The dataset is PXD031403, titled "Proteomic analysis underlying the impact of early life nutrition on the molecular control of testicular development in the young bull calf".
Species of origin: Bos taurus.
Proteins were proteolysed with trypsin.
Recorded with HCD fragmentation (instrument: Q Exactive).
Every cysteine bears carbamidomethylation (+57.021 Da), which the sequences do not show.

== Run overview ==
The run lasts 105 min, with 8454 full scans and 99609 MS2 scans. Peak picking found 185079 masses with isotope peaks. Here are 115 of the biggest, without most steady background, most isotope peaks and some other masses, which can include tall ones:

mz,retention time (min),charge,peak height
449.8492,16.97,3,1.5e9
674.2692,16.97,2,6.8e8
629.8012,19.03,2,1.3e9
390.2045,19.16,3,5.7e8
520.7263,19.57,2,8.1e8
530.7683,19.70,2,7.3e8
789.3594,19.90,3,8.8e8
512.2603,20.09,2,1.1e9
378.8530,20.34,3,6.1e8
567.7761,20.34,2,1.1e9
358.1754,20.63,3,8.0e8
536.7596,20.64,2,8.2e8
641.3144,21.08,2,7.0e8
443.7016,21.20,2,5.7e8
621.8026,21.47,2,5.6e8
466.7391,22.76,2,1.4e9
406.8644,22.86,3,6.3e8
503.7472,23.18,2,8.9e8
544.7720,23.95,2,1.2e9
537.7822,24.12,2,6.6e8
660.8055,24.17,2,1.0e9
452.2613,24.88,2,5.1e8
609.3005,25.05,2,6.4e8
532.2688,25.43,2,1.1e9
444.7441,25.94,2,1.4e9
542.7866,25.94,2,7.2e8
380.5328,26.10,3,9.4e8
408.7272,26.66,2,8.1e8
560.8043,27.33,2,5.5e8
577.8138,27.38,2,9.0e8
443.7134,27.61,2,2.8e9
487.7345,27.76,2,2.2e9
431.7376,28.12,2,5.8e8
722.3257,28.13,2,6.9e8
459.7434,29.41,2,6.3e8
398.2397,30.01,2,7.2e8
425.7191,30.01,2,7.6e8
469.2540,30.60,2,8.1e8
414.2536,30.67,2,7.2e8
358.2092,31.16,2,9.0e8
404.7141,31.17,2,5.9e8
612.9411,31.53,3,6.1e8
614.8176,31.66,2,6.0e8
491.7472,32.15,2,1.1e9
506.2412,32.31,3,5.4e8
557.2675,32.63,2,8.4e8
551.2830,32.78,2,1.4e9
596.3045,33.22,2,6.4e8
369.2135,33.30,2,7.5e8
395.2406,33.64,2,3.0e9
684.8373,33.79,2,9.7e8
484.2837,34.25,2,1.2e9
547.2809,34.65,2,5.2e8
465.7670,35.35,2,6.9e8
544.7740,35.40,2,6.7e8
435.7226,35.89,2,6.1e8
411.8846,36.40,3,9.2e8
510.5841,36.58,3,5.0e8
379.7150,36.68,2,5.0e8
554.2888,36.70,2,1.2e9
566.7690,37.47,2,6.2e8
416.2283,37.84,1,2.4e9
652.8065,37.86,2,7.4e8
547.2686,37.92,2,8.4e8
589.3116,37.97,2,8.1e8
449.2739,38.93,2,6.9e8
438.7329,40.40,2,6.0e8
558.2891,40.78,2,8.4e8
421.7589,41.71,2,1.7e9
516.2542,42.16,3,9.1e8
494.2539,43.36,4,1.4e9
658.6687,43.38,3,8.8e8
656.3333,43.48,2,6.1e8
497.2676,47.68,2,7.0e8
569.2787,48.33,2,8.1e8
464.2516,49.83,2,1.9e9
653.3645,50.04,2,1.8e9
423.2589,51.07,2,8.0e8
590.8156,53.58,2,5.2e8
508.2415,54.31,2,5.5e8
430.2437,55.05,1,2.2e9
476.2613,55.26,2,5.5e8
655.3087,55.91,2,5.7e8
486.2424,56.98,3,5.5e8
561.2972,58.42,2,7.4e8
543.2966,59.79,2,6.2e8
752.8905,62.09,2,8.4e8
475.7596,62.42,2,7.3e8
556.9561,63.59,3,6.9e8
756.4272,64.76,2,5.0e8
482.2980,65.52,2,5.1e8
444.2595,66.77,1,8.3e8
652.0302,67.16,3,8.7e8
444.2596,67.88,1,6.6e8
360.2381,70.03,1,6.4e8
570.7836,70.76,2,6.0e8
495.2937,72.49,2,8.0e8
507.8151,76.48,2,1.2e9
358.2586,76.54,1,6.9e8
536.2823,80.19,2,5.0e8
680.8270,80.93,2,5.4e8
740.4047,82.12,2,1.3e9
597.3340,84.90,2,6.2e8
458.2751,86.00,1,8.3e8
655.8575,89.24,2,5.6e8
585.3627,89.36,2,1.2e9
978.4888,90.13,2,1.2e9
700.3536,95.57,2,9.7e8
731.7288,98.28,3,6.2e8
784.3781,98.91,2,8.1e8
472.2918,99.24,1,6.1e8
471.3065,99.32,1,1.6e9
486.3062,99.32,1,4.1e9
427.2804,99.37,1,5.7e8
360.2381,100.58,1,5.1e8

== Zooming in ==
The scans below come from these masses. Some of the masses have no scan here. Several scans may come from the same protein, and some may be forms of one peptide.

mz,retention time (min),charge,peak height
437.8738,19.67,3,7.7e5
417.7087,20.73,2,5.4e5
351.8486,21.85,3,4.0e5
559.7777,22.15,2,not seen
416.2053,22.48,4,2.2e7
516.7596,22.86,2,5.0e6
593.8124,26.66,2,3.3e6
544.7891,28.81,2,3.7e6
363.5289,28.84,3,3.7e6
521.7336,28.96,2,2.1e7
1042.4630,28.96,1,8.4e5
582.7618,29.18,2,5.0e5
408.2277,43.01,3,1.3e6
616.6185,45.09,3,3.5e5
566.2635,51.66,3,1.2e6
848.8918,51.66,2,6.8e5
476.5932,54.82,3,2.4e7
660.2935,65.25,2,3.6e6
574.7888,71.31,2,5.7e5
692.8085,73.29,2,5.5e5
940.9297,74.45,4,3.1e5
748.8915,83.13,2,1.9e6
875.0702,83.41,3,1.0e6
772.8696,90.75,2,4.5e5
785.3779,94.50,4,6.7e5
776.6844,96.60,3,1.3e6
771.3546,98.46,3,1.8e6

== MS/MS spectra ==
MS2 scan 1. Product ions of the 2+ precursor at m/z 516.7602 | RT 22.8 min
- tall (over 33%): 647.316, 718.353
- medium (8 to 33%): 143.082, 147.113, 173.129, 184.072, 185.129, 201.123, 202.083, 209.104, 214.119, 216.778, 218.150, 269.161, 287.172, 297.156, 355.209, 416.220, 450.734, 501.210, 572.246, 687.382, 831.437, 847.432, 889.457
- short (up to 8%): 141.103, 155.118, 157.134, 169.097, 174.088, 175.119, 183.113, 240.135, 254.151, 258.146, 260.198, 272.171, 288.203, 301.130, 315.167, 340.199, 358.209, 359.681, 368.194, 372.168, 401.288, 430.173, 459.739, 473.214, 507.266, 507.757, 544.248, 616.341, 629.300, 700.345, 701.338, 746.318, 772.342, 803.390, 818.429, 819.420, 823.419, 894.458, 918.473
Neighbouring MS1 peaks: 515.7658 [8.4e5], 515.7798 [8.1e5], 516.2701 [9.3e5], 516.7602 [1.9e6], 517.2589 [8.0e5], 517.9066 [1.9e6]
Candidate peptides: unidentified

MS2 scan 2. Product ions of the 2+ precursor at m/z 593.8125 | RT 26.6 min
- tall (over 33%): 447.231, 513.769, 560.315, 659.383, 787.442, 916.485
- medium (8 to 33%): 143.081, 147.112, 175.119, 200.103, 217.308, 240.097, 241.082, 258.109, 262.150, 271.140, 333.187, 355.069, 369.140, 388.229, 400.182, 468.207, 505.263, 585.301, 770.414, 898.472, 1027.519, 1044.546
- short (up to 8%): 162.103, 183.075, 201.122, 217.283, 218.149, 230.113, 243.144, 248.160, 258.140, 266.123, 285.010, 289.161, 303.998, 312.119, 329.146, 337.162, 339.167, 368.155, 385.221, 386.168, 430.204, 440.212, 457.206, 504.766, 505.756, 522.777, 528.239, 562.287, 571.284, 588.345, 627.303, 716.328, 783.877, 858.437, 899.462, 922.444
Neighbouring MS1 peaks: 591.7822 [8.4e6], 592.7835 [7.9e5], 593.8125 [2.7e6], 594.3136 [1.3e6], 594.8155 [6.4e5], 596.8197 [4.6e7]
Candidate peptides:
  AAQEQVLNASR - high
From: DnaJ homolog subfamily C member 2 (DNAJC2, Q1RMH9)
Peak labels: 175.119: y1, 262.150: y2, 333.187: y3, 447.231: y4, 560.315: y5, 659.383: y6, 787.442: y7, 916.485: y8, 1044.546: y9, 522.777: y9^2+, 143.081: b2, 271.140: b3, 400.182: b4, 528.239: b5, 627.303: b6, 430.204: y4-17, 770.414: y7-17, 385.221: y7-18^2+, 898.472: y8-18, 899.462: y8-17, 1027.519: y9-17, 513.769: y9-18^2+, 243.144: a3, 585.301: precursor-17^2+, 200.103: internal-AQ, 230.113: internal-QE-28, 240.097: internal-QE-18, 258.109: internal-QE, 329.146: internal-AQE, 368.155: internal-QEQ-18, 386.168: internal-QEQ, 457.206: internal-AQEQ

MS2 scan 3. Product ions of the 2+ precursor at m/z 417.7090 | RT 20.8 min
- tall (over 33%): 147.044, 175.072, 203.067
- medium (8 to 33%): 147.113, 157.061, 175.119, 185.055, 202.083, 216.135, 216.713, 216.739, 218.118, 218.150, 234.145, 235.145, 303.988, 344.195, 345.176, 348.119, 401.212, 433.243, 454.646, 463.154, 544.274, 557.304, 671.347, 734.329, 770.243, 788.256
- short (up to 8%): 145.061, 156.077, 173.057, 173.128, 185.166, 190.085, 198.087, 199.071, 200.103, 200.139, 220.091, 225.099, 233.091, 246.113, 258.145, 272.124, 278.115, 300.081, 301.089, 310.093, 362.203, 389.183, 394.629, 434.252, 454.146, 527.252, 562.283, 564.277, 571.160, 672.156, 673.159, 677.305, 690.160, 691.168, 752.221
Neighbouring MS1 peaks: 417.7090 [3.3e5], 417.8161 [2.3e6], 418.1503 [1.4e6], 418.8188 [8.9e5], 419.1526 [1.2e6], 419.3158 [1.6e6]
Candidate peptides:
  YNGVPER - fairly high
From: Ig-like domain-containing protein (A0ABI0P567)
Peak labels: 175.119: y1, 401.212: y3, 557.304: y5, 671.347: y6, 278.115: b2

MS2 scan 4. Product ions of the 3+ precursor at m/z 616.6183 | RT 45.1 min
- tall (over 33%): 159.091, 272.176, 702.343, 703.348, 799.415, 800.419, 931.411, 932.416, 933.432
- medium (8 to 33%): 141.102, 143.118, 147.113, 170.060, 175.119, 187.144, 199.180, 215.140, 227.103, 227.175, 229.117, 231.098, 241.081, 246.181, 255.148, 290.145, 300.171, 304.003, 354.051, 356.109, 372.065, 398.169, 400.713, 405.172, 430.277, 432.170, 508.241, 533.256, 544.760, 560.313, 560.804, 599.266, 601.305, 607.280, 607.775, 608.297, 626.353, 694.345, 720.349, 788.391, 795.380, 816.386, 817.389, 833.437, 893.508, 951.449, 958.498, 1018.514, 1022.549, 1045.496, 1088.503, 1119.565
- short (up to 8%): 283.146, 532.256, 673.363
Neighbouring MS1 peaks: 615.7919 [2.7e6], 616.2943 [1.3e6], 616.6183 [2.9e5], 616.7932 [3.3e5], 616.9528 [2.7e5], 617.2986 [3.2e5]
Candidate peptides:
  EEDSSVIHYDNEAIAR - high
From: Chromodomain helicase DNA binding protein 3 (CHD3, A0A3Q1M3Y2)
Peak labels: 175.119: y1, 430.277: y4, 673.363: y6, 788.391: y7, 951.449: y8, 1088.503: y9, 544.760: y9^2+, 601.305: y10^2+, 694.345: y12^2+, 795.380: y14^2+, 933.432: y8-18, 241.081: b2-18, 356.109: b3-18, 231.098: a2
Likely also present: WIDNPTVDDR, 2+, precursor 615.79. Ions: 290.145: y2, 300.171: b2, 405.172: y3, 702.343: y6, 816.386: y7, 931.411: y8

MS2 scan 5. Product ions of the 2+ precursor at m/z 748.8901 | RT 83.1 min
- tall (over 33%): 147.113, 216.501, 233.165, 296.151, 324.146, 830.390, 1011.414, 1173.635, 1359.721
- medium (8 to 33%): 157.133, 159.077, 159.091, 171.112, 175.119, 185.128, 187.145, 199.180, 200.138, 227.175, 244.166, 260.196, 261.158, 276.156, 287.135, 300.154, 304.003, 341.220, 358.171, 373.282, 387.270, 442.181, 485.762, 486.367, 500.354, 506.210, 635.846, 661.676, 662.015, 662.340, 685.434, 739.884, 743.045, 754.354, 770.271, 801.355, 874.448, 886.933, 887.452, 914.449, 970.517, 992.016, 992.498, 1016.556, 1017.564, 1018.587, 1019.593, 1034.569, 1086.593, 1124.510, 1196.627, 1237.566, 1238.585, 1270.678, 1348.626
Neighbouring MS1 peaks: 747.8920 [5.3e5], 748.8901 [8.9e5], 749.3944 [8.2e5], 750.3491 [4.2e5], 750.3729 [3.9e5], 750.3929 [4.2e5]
Candidate peptides:
  HWSEDDLQLLIK - high
From: DnaJ homolog subfamily C member 2 (DNAJC2, Q1RMH9)
Peak labels: 147.113: y1, 260.196: y2, 373.282: y3, 486.367: y4, 1086.593: y9, 1173.635: y10, 1359.721: y11, 324.146: b2, 770.271: b6, 442.181: b7^2+, 1011.414: b8, 506.210: b8^2+, 1124.510: b9, 1237.566: b10, 296.151: a2, 739.884: precursor-18^2+, 199.180: internal-LL-28, 227.175: internal-LL, 159.091: imm(W)

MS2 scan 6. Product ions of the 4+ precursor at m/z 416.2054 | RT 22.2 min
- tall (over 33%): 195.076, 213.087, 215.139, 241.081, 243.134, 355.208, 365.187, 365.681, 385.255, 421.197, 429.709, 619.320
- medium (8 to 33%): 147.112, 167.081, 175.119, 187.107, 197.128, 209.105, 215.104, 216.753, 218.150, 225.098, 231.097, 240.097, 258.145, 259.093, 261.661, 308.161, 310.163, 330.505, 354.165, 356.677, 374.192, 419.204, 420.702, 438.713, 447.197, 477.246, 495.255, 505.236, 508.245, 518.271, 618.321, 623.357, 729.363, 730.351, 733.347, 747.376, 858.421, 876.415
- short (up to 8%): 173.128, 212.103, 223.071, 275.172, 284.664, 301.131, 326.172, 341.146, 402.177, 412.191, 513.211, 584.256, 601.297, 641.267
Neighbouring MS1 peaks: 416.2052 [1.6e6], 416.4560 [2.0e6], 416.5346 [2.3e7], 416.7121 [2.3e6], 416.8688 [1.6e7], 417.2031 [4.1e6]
Candidate peptides:
  LQ[Deamidated]LGTSQEGQGQTASR - low
From: calcium/calmodulin-dependent protein kinase (CAMK1, A0AAA9TP92), if the peptide is right
Peak labels: 175.119: y1, 619.320: y6, 310.163: y6^2+, 747.376: y7, 374.192: y7^2+, 243.134: b2, 858.421: b8, 209.105: y4-17^2+, 601.297: y6-18, 730.351: y7-17, 365.187: y7-18^2+, 365.681: y7-17^2+, 215.139: a2

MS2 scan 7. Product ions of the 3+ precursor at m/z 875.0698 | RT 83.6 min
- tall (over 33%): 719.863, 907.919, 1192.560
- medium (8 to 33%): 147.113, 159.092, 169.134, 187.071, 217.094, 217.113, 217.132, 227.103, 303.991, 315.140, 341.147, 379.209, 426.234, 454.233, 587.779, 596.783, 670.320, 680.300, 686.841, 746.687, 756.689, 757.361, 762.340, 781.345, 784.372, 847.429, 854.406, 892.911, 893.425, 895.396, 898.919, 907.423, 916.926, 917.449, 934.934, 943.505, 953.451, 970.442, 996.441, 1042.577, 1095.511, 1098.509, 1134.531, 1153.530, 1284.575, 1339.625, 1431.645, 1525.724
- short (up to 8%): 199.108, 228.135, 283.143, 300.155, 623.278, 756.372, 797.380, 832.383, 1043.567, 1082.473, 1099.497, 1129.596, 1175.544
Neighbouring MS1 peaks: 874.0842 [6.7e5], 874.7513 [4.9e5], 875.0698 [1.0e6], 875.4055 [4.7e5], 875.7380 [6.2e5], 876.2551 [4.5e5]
Candidate peptides:
  GQHYANIWQGEFPVTNTGEDGFR - high
From: Formylglycine-generating enzyme (SUMF1, Q0P5L5)
Peak labels: 379.209: y3, 623.278: y5, 680.300: y6, 781.345: y7, 895.396: y8, 996.441: y9, 1095.511: y10, 1192.560: y11, 596.783: y11^2+, 1339.625: y12, 670.320: y12^2+, 784.372: b7, 970.442: b8, 1098.509: b9, 1284.575: b11, 1431.645: b12, 1175.544: y11-17, 587.779: y11-18^2+, 159.092: imm(W)

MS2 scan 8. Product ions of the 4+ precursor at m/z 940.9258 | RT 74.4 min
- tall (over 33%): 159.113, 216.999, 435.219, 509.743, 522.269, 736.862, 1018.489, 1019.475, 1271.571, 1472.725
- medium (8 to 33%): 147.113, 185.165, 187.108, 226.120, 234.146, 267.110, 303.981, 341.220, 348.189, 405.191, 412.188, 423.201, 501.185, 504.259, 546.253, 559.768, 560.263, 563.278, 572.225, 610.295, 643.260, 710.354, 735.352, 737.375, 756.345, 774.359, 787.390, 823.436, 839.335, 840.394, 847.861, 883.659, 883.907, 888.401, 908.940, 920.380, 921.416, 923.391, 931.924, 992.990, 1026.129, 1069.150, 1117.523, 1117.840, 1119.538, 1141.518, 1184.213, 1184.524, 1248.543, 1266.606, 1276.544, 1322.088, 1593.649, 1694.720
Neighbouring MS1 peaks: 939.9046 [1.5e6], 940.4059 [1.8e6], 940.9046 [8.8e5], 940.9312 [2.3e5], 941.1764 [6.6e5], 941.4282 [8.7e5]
Candidate peptides:
  EHGVVPQADNATPSERFEGPCTDFTPWTTEEQK - fairly high
From: DnaJ homolog subfamily C member 2 (DNAJC2, Q1RMH9)
Peak labels: 147.113: y1, 735.352: y6, 1018.489: y8, 509.743: y8^2+, 1119.538: y9, 1266.606: y10, 1271.571: y21^2+, 1322.088: y22^2+, 267.110: b2, 423.201: b4, 522.269: b5, 559.768: b11^2+, 610.295: b12^2+, 405.191: b4-18, 504.259: b5-18

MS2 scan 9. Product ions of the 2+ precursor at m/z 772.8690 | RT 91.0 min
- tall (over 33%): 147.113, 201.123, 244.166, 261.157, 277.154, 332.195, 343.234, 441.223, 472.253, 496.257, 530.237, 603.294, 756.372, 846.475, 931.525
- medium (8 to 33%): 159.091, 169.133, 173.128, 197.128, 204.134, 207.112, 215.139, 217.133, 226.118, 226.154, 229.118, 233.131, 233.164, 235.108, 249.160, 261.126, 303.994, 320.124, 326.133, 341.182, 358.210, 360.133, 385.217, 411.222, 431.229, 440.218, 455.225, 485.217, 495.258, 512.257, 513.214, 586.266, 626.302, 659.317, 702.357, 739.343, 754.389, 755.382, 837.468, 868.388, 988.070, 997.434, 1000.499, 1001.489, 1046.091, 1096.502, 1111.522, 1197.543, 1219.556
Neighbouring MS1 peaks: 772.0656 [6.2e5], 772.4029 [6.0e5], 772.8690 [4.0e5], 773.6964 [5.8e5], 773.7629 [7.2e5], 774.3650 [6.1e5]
Candidate peptides:
  SFLTVEDCFELGK - fairly high
From: Prolyl 4-hydroxylase subunit alpha-1 (P4HA1, Q1RMU3)
Peak labels: 147.113: y1, 204.134: y2, 868.388: y7, 997.434: y8, 1096.502: y9, 1197.543: y10, 235.108: b2, 431.229: b4-18, 207.112: a2

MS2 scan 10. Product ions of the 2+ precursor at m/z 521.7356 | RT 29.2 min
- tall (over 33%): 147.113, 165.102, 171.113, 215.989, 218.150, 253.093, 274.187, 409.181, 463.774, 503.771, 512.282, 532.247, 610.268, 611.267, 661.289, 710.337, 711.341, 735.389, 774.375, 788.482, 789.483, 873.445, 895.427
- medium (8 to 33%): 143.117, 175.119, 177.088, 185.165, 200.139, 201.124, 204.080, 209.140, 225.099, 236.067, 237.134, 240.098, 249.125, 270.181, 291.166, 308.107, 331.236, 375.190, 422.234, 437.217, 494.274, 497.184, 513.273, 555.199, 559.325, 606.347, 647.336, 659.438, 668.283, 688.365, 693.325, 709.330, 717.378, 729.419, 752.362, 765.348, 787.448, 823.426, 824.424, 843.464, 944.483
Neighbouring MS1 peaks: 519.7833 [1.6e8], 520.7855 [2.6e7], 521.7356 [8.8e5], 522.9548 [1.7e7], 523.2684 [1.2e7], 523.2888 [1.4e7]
Candidate peptides:
  CAADHLPTTG - fairly high
From: Formylglycine-generating enzyme (SUMF1, Q0P5L5)
Peak labels: 177.088: y2, 375.190: y4, 555.199: b5, 668.283: b6, 204.080: a2
Likely also present: FCETTIGSK, 2+, precursor 521.75. Ions: 147.113: y1, 291.166: y3, 308.107: b2, 606.347: y6, 735.389: y7, 895.427: y8

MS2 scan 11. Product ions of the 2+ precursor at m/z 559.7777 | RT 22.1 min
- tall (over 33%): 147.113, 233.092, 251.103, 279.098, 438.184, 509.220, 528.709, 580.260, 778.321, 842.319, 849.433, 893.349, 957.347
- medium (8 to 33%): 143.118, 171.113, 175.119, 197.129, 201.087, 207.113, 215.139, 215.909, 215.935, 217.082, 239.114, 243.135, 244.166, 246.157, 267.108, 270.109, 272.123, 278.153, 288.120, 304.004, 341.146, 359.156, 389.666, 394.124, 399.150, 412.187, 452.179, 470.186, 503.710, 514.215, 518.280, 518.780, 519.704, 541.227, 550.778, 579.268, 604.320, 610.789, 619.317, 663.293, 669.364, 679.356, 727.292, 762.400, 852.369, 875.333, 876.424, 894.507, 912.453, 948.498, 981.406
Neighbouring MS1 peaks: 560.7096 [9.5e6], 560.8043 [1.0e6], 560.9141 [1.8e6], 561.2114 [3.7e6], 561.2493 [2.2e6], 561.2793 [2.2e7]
Candidate peptides:
  ELEQTYHAK - very low
From: Lamin-B1 (LMNB1, A7YY47), if the peptide is right
Peak labels: 147.113: y1, 518.280: y4, 619.317: y5, 876.424: y7, 243.135: b2, 215.139: a2, 550.778: precursor-18^2+

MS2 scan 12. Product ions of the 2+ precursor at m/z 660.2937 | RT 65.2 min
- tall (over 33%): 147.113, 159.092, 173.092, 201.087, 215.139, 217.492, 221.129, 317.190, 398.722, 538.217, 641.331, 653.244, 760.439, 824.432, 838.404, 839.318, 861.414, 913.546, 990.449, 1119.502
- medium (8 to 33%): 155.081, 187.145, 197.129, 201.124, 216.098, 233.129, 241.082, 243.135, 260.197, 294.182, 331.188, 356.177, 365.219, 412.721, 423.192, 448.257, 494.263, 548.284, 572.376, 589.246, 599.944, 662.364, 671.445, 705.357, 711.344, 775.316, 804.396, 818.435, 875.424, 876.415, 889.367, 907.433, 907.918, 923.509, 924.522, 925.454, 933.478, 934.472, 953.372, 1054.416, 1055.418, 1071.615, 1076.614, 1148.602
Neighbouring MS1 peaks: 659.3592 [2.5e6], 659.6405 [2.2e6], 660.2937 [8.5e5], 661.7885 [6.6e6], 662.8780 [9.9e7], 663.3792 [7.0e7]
Candidate peptides:
  AEEEGYFEAFK - high
From: Hsp90 co-chaperone Cdc37-like 1 (CDC37L1, A6H754)
Peak labels: 147.113: y1, 294.182: y2, 365.219: y3, 494.263: y4, 641.331: y5, 804.396: y6, 861.414: y7, 1119.502: y9, 201.087: b2, 173.092: a2
Likely also present: EIYNQVNVVLK, 2+, precursor 659.88. Ions: 243.135: b2, 260.197: y2, 572.376: y5, 671.445: y6, 913.546: y8, 1076.614: y9

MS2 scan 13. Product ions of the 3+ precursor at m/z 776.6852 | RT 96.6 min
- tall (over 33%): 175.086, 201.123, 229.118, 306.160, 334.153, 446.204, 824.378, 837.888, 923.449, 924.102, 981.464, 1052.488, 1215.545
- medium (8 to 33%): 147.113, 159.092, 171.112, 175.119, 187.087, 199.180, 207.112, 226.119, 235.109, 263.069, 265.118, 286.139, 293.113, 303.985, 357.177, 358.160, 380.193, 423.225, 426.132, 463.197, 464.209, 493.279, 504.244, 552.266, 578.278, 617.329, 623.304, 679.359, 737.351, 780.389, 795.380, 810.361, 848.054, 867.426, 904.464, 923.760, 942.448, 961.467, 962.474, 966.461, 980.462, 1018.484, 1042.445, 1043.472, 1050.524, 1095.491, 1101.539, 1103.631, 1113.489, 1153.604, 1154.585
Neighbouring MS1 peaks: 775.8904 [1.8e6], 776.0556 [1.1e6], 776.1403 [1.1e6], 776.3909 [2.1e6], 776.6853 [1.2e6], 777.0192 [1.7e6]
Candidate peptides:
  VAIDAFYM[Oxidation]DAYEVSNAEFEK - high
From: Formylglycine-generating enzyme (SUMF1, Q0P5L5)
Peak labels: 147.113: y1, 423.225: y3, 552.266: y4, 623.304: y5, 737.351: y6, 824.378: y7, 923.449: y8, 1052.488: y9, 1215.545: y10, 171.112: b2, 617.329: b6, 780.389: b7, 1042.445: b9, 1113.489: b10, 1095.491: b10-18, 426.132: internal-YM[Oxidation]D

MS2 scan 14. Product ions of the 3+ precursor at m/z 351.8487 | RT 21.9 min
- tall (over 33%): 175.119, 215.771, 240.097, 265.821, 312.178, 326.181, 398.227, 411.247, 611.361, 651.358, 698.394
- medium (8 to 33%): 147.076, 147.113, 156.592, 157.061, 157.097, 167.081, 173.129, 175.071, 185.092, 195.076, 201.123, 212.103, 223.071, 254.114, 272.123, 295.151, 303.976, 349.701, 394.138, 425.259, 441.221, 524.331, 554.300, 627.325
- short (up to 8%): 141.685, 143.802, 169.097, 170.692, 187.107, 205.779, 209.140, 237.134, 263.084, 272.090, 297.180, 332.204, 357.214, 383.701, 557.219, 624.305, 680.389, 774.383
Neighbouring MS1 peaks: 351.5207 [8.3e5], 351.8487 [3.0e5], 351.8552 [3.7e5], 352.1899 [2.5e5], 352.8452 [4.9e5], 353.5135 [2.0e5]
Candidate peptides:
  LSSDPEIHR - high
From: BCLAF1 and THRAP3 family member 3 (BCLAF3, A0A3Q1LX15)
Peak labels: 175.119: y1, 312.178: y2, 156.592: y2^2+, 425.259: y3, 554.300: y4, 651.358: y5, 326.181: y5^2+, 383.701: y6^2+, 201.123: b2, 295.151: y2-17, 173.129: a2

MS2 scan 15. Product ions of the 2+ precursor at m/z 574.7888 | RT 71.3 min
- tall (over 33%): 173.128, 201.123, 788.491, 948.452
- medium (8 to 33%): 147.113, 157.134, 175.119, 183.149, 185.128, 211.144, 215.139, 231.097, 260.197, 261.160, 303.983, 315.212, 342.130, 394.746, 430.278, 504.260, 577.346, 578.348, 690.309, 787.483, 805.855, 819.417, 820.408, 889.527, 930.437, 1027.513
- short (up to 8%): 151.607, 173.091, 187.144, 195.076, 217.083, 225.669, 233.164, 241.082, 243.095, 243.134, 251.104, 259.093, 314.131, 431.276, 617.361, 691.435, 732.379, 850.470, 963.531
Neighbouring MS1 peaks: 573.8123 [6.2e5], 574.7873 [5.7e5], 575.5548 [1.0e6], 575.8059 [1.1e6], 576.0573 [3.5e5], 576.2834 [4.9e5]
Candidate peptides:
  SLESDLEDLK - high
From: Lamin-B1 (LMNB1, A7YY47)
Peak labels: 147.113: y1, 260.197: y2, 504.260: y4, 732.379: y6, 819.417: y7, 948.452: y8, 201.123: b2, 930.437: y8-18, 173.128: a2, 215.139: internal-LE-28, 217.083: internal-ES, 243.134: internal-LE

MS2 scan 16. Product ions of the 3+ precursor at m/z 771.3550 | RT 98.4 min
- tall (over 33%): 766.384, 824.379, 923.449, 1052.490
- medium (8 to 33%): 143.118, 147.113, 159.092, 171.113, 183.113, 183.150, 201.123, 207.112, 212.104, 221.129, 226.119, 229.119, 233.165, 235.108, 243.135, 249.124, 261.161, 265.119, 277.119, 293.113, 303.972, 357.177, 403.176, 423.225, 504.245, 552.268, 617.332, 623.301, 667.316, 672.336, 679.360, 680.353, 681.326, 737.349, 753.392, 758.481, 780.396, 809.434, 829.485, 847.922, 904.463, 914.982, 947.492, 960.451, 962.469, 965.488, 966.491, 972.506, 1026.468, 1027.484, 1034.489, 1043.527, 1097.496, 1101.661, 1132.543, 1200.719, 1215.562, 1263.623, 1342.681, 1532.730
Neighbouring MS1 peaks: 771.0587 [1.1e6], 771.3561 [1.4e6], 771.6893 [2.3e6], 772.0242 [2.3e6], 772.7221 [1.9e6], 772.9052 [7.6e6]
Against scan 13, the neutral mass is about 15.99 Da lighter. The peaks in common include scan 13's y3, y4, y5, y6, y7, y8, y9 and y10. Shifted by that mass: that scan's b9 to 1026.468, b10 to 1097.496.
Candidate peptides:
  VAIDAFYMDAYEVSNAEFEK - high
From: Formylglycine-generating enzyme (SUMF1, Q0P5L5)
Peak labels: 147.113: y1, 423.225: y3, 552.268: y4, 623.301: y5, 737.349: y6, 824.379: y7, 923.449: y8, 1052.490: y9, 1215.562: y10, 171.113: b2, 617.332: b6, 780.396: b7, 1026.468: b9, 1097.496: b10, 1034.489: y9-18, 143.118: a2

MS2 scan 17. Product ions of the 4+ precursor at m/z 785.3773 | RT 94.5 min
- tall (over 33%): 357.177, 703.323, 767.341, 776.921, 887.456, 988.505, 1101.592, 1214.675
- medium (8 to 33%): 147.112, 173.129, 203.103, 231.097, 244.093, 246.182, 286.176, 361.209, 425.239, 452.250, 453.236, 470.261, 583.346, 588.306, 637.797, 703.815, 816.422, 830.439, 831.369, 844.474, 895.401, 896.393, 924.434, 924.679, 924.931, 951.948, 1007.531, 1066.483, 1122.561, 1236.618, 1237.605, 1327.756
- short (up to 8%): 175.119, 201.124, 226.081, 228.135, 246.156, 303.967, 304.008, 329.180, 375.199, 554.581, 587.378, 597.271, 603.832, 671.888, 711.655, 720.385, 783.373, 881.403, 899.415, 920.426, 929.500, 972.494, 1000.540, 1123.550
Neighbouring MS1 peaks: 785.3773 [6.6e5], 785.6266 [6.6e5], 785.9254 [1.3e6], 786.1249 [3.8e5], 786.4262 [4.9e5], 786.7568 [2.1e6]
Candidate peptides:
  EREM[Oxidation]AEIRDQMQQQLNDYEQLLDVK - fairly high
  EREMAEIRDQM[Oxidation]QQQLNDYEQLLDVK - very low
Localization is not certain.
From: Lamin-B1 (LMNB1, A7YY47)
Peak labels (first sequence): 147.112: y1, 246.182: y2, 361.209: y3, 587.378: y5, 844.474: y7, 1007.531: y8, 1122.561: y9, 1236.618: y10, 637.797: b10^2+, 703.323: b11^2+, 767.341: b12^2+, 831.369: b13^2+, 554.581: b13^3+, 895.401: b14^2+, 597.271: b14^3+, 951.948: b15^2+, 1066.483: b17^2+, 924.434: y15-17^2+, 1123.550: y18-18^2+, 470.261: internal-QLLD, 924.931: y15-17^2+ 13C

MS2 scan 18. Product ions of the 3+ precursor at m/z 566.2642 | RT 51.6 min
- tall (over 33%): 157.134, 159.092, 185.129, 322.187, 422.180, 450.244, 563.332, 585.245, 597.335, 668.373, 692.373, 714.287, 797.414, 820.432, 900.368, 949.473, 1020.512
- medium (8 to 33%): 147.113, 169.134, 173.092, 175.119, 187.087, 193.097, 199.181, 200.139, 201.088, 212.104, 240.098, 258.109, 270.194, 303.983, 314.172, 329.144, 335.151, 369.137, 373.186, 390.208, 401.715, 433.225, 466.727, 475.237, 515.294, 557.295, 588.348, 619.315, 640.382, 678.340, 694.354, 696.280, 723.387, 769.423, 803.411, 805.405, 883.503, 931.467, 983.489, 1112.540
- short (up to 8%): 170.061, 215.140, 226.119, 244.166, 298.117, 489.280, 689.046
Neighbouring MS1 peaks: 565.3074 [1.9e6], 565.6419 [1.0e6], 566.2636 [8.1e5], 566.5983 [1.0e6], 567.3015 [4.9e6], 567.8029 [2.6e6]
Candidate peptides:
  RLPTEAEWEYSCR - high
From: Formylglycine-generating enzyme (SUMF1, Q0P5L5)
Peak labels: 175.119: y1, 335.151: y2, 422.180: y3, 585.245: y4, 714.287: y5, 900.368: y6, 270.194: b2, 597.335: b5, 668.373: b6, 797.414: b7, 983.489: b8, 1112.540: b9, 696.280: y5-18, 390.208: b7-18^2+, 640.382: a6, 769.423: a7, 159.092: imm(W)

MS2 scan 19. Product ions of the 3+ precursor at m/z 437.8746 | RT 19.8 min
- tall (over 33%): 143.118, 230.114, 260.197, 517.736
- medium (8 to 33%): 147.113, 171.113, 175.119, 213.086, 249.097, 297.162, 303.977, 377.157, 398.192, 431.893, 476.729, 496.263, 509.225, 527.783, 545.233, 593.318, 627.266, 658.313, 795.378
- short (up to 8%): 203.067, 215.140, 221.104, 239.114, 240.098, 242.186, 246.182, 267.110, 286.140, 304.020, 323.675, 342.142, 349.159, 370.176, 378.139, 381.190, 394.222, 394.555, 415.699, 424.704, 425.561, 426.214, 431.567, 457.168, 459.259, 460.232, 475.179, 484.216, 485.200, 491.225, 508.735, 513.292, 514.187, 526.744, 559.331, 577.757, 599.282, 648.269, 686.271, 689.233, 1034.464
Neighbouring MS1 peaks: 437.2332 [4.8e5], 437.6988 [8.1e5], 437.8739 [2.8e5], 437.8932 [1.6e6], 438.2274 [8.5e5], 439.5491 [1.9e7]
Candidate peptides:
  YPGSGADAPPSHR - fairly high
From: BRISC complex subunit Abraxas 2 (ABRAXAS2, A6QLR3)
Peak labels: 175.119: y1, 496.263: y4, 593.318: y5, 297.162: y5^2+, 648.269: b7, 323.675: y6-18^2+, 381.190: y7-18^2+, 1034.464: y11-17, 517.736: y11-17^2+

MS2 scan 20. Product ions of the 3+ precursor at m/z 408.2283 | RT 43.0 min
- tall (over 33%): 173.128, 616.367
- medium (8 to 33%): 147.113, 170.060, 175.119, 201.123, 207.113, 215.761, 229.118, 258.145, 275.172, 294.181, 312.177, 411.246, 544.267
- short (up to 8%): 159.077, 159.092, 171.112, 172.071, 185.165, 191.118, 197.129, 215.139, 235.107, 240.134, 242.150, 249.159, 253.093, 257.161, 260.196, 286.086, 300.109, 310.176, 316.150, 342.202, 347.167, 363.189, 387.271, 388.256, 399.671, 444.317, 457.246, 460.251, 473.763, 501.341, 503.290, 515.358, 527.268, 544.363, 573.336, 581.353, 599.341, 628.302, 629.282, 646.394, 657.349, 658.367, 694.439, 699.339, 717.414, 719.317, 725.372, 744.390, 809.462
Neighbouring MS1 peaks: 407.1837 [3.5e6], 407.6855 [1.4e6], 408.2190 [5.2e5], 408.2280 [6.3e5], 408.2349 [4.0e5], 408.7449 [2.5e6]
Candidate peptides:
  YLHDLGIVHR - fairly high
From: calcium/calmodulin-dependent protein kinase (CAMK1, A0AAA9TP92)
Peak labels: 175.119: y1, 312.177: y2, 411.246: y3, 581.353: y5, 694.439: y6, 809.462: y7, 473.763: y8^2+, 699.339: b6, 249.159: a2

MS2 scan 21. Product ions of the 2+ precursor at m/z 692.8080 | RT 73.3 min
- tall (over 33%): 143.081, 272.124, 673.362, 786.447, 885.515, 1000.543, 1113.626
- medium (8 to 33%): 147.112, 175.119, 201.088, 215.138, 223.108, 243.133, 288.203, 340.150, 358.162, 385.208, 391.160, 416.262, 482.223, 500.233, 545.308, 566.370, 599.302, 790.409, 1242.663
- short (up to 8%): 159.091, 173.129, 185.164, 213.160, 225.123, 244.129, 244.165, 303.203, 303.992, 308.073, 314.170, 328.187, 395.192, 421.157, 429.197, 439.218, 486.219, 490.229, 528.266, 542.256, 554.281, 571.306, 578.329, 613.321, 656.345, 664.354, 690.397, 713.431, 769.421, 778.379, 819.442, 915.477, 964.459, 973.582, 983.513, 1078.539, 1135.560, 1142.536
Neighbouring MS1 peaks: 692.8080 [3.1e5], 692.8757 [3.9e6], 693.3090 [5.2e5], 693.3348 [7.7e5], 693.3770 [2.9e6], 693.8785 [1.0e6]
Candidate peptides:
  M[Oxidation]CLWNMDAISK - fairly high
From: Hsp90 co-chaperone Cdc37-like 1 (CDC37L1, A6H754)
Peak labels: 147.112: y1, 778.379: y7, 964.459: y8, 308.073: b2, 421.157: b3, 159.091: imm(W)
Likely also present: AAELDVLQEQLR, 2+, precursor 692.88. Ions: 143.081: b2, 175.119: y1, 272.124: b3, 288.203: y2, 385.208: b4, 416.262: y3, 500.233: b5, 545.308: y4, 599.302: b6, 673.362: y5, 786.447: y6, 885.515: y7, 1000.543: y8, 1113.626: y9, 1242.663: y10

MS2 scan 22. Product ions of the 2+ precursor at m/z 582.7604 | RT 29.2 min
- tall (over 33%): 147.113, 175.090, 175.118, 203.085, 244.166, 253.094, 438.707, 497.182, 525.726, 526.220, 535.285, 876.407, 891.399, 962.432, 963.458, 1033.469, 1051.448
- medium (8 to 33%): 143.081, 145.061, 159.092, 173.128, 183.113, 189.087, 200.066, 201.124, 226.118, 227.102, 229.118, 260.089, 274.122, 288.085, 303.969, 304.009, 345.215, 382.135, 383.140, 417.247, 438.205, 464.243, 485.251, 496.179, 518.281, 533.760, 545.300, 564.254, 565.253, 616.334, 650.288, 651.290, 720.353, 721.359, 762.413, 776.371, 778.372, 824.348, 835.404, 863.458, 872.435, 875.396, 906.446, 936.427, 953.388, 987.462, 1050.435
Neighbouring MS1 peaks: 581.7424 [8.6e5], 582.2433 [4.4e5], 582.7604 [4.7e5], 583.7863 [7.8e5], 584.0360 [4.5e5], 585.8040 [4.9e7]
Candidate peptides:
  MAADCAQELR - high
From: Dehydrogenase/reductase (SDR family) member 1 (DHRS1, Q2KIS4)
Peak labels: 175.118: y1, 417.247: y3, 545.300: y4, 616.334: y5, 776.371: y6, 891.399: y7, 962.432: y8, 1033.469: y9, 203.085: b2, 274.122: b3, 175.090: a2

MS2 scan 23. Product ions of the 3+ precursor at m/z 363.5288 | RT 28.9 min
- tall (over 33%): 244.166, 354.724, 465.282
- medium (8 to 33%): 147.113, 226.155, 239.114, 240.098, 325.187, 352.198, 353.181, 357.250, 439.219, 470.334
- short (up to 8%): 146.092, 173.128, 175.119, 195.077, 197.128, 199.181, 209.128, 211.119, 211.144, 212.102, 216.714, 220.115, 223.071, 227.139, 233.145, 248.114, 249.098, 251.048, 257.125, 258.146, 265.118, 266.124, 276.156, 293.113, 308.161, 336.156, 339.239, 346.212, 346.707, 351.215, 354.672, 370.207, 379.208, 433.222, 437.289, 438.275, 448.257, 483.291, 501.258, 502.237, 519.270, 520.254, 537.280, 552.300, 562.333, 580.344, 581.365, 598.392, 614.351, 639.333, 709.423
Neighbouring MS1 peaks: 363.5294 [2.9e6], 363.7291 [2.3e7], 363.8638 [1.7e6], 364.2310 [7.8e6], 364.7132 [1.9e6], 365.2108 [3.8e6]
Candidate peptides:
  QHLASIYEK - fairly high
From: COP9 signalosome complex subunit 4 (COPS4, Q3SZA0)
Peak labels: 147.113: y1, 276.156: y2, 439.219: y3, 220.115: y3^2+, 552.300: y4, 639.333: y5, 266.124: b2, 379.208: b3, 537.280: b5, 258.146: y2-18, 248.114: b2-18, 249.098: b2-17, 433.222: b4-17, 519.270: b5-18, 520.254: b5-17, 351.215: a3

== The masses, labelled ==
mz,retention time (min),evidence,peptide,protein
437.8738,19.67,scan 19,YPGSGADAPPSHR,ABRAXAS2
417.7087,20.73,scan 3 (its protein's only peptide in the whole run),YNGVPER,Ig-like domain-containing protein (A0ABI0P567) (rests on one peptide)
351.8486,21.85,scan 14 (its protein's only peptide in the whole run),LSSDPEIHR,BCLAF3 (rests on one peptide)
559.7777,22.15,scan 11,ELEQTYHAK (only a guess),"LMNB1, if the peptide is right"
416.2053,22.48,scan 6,LQ[Deamidated]LGTSQEGQGQTASR (uncertain),"CAMK1, if the peptide is right"
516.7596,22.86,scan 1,not assigned,-
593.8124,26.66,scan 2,AAQEQVLNASR,DNAJC2
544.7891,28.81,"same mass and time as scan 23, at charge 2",QHLASIYEK,COPS4
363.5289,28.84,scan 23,QHLASIYEK,COPS4
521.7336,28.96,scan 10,CAADHLPTTG,SUMF1
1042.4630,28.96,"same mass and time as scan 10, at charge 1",CAADHLPTTG,SUMF1
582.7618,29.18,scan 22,MAADCAQELR,DHRS1
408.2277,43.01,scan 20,YLHDLGIVHR,CAMK1
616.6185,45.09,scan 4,EEDSSVIHYDNEAIAR,CHD3
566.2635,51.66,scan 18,RLPTEAEWEYSCR,SUMF1
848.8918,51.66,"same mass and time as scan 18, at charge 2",RLPTEAEWEYSCR,SUMF1
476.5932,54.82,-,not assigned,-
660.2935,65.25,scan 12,AEEEGYFEAFK,CDC37L1
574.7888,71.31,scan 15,SLESDLEDLK,LMNB1
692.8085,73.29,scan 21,M[Oxidation]CLWNMDAISK,CDC37L1
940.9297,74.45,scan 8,EHGVVPQADNATPSERFEGPCTDFTPWTTEEQK,DNAJC2
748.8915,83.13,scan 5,HWSEDDLQLLIK,DNAJC2
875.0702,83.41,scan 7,GQHYANIWQGEFPVTNTGEDGFR,SUMF1
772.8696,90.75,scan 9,SFLTVEDCFELGK,P4HA1
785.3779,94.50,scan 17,EREM[Oxidation]AEIRDQMQQQLNDYEQLLDVK (site uncertain),LMNB1
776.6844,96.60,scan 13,VAIDAFYM[Oxidation]DAYEVSNAEFEK,SUMF1
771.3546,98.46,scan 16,VAIDAFYMDAYEVSNAEFEK,SUMF1

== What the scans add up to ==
- Scans 2, 5 and 8: 3 peptides of DnaJ homolog subfamily C member 2 (DNAJC2, Q1RMH9). These scans cover residues 453-464, 528-560 and 608-618 of its 621 residues.
- Scans 7, 10, 13, 16 and 18: 4 peptides of Formylglycine-generating enzyme (SUMF1, Q0P5L5). These scans cover residues 119-138, 224-236, 254-276 and 365-374 of its 374 residues.
- Scans 12 and 21: 2 peptides of Hsp90 co-chaperone Cdc37-like 1 (CDC37L1, A6H754). These scans cover residues 123-133 and 250-260 of its 337 residues.
- Scans 15 and 17: 2 peptides of Lamin-B1 (LMNB1, A7YY47). These scans cover residues 158-167 and 343-367 of its 586 residues. Scan 11 may belong here too.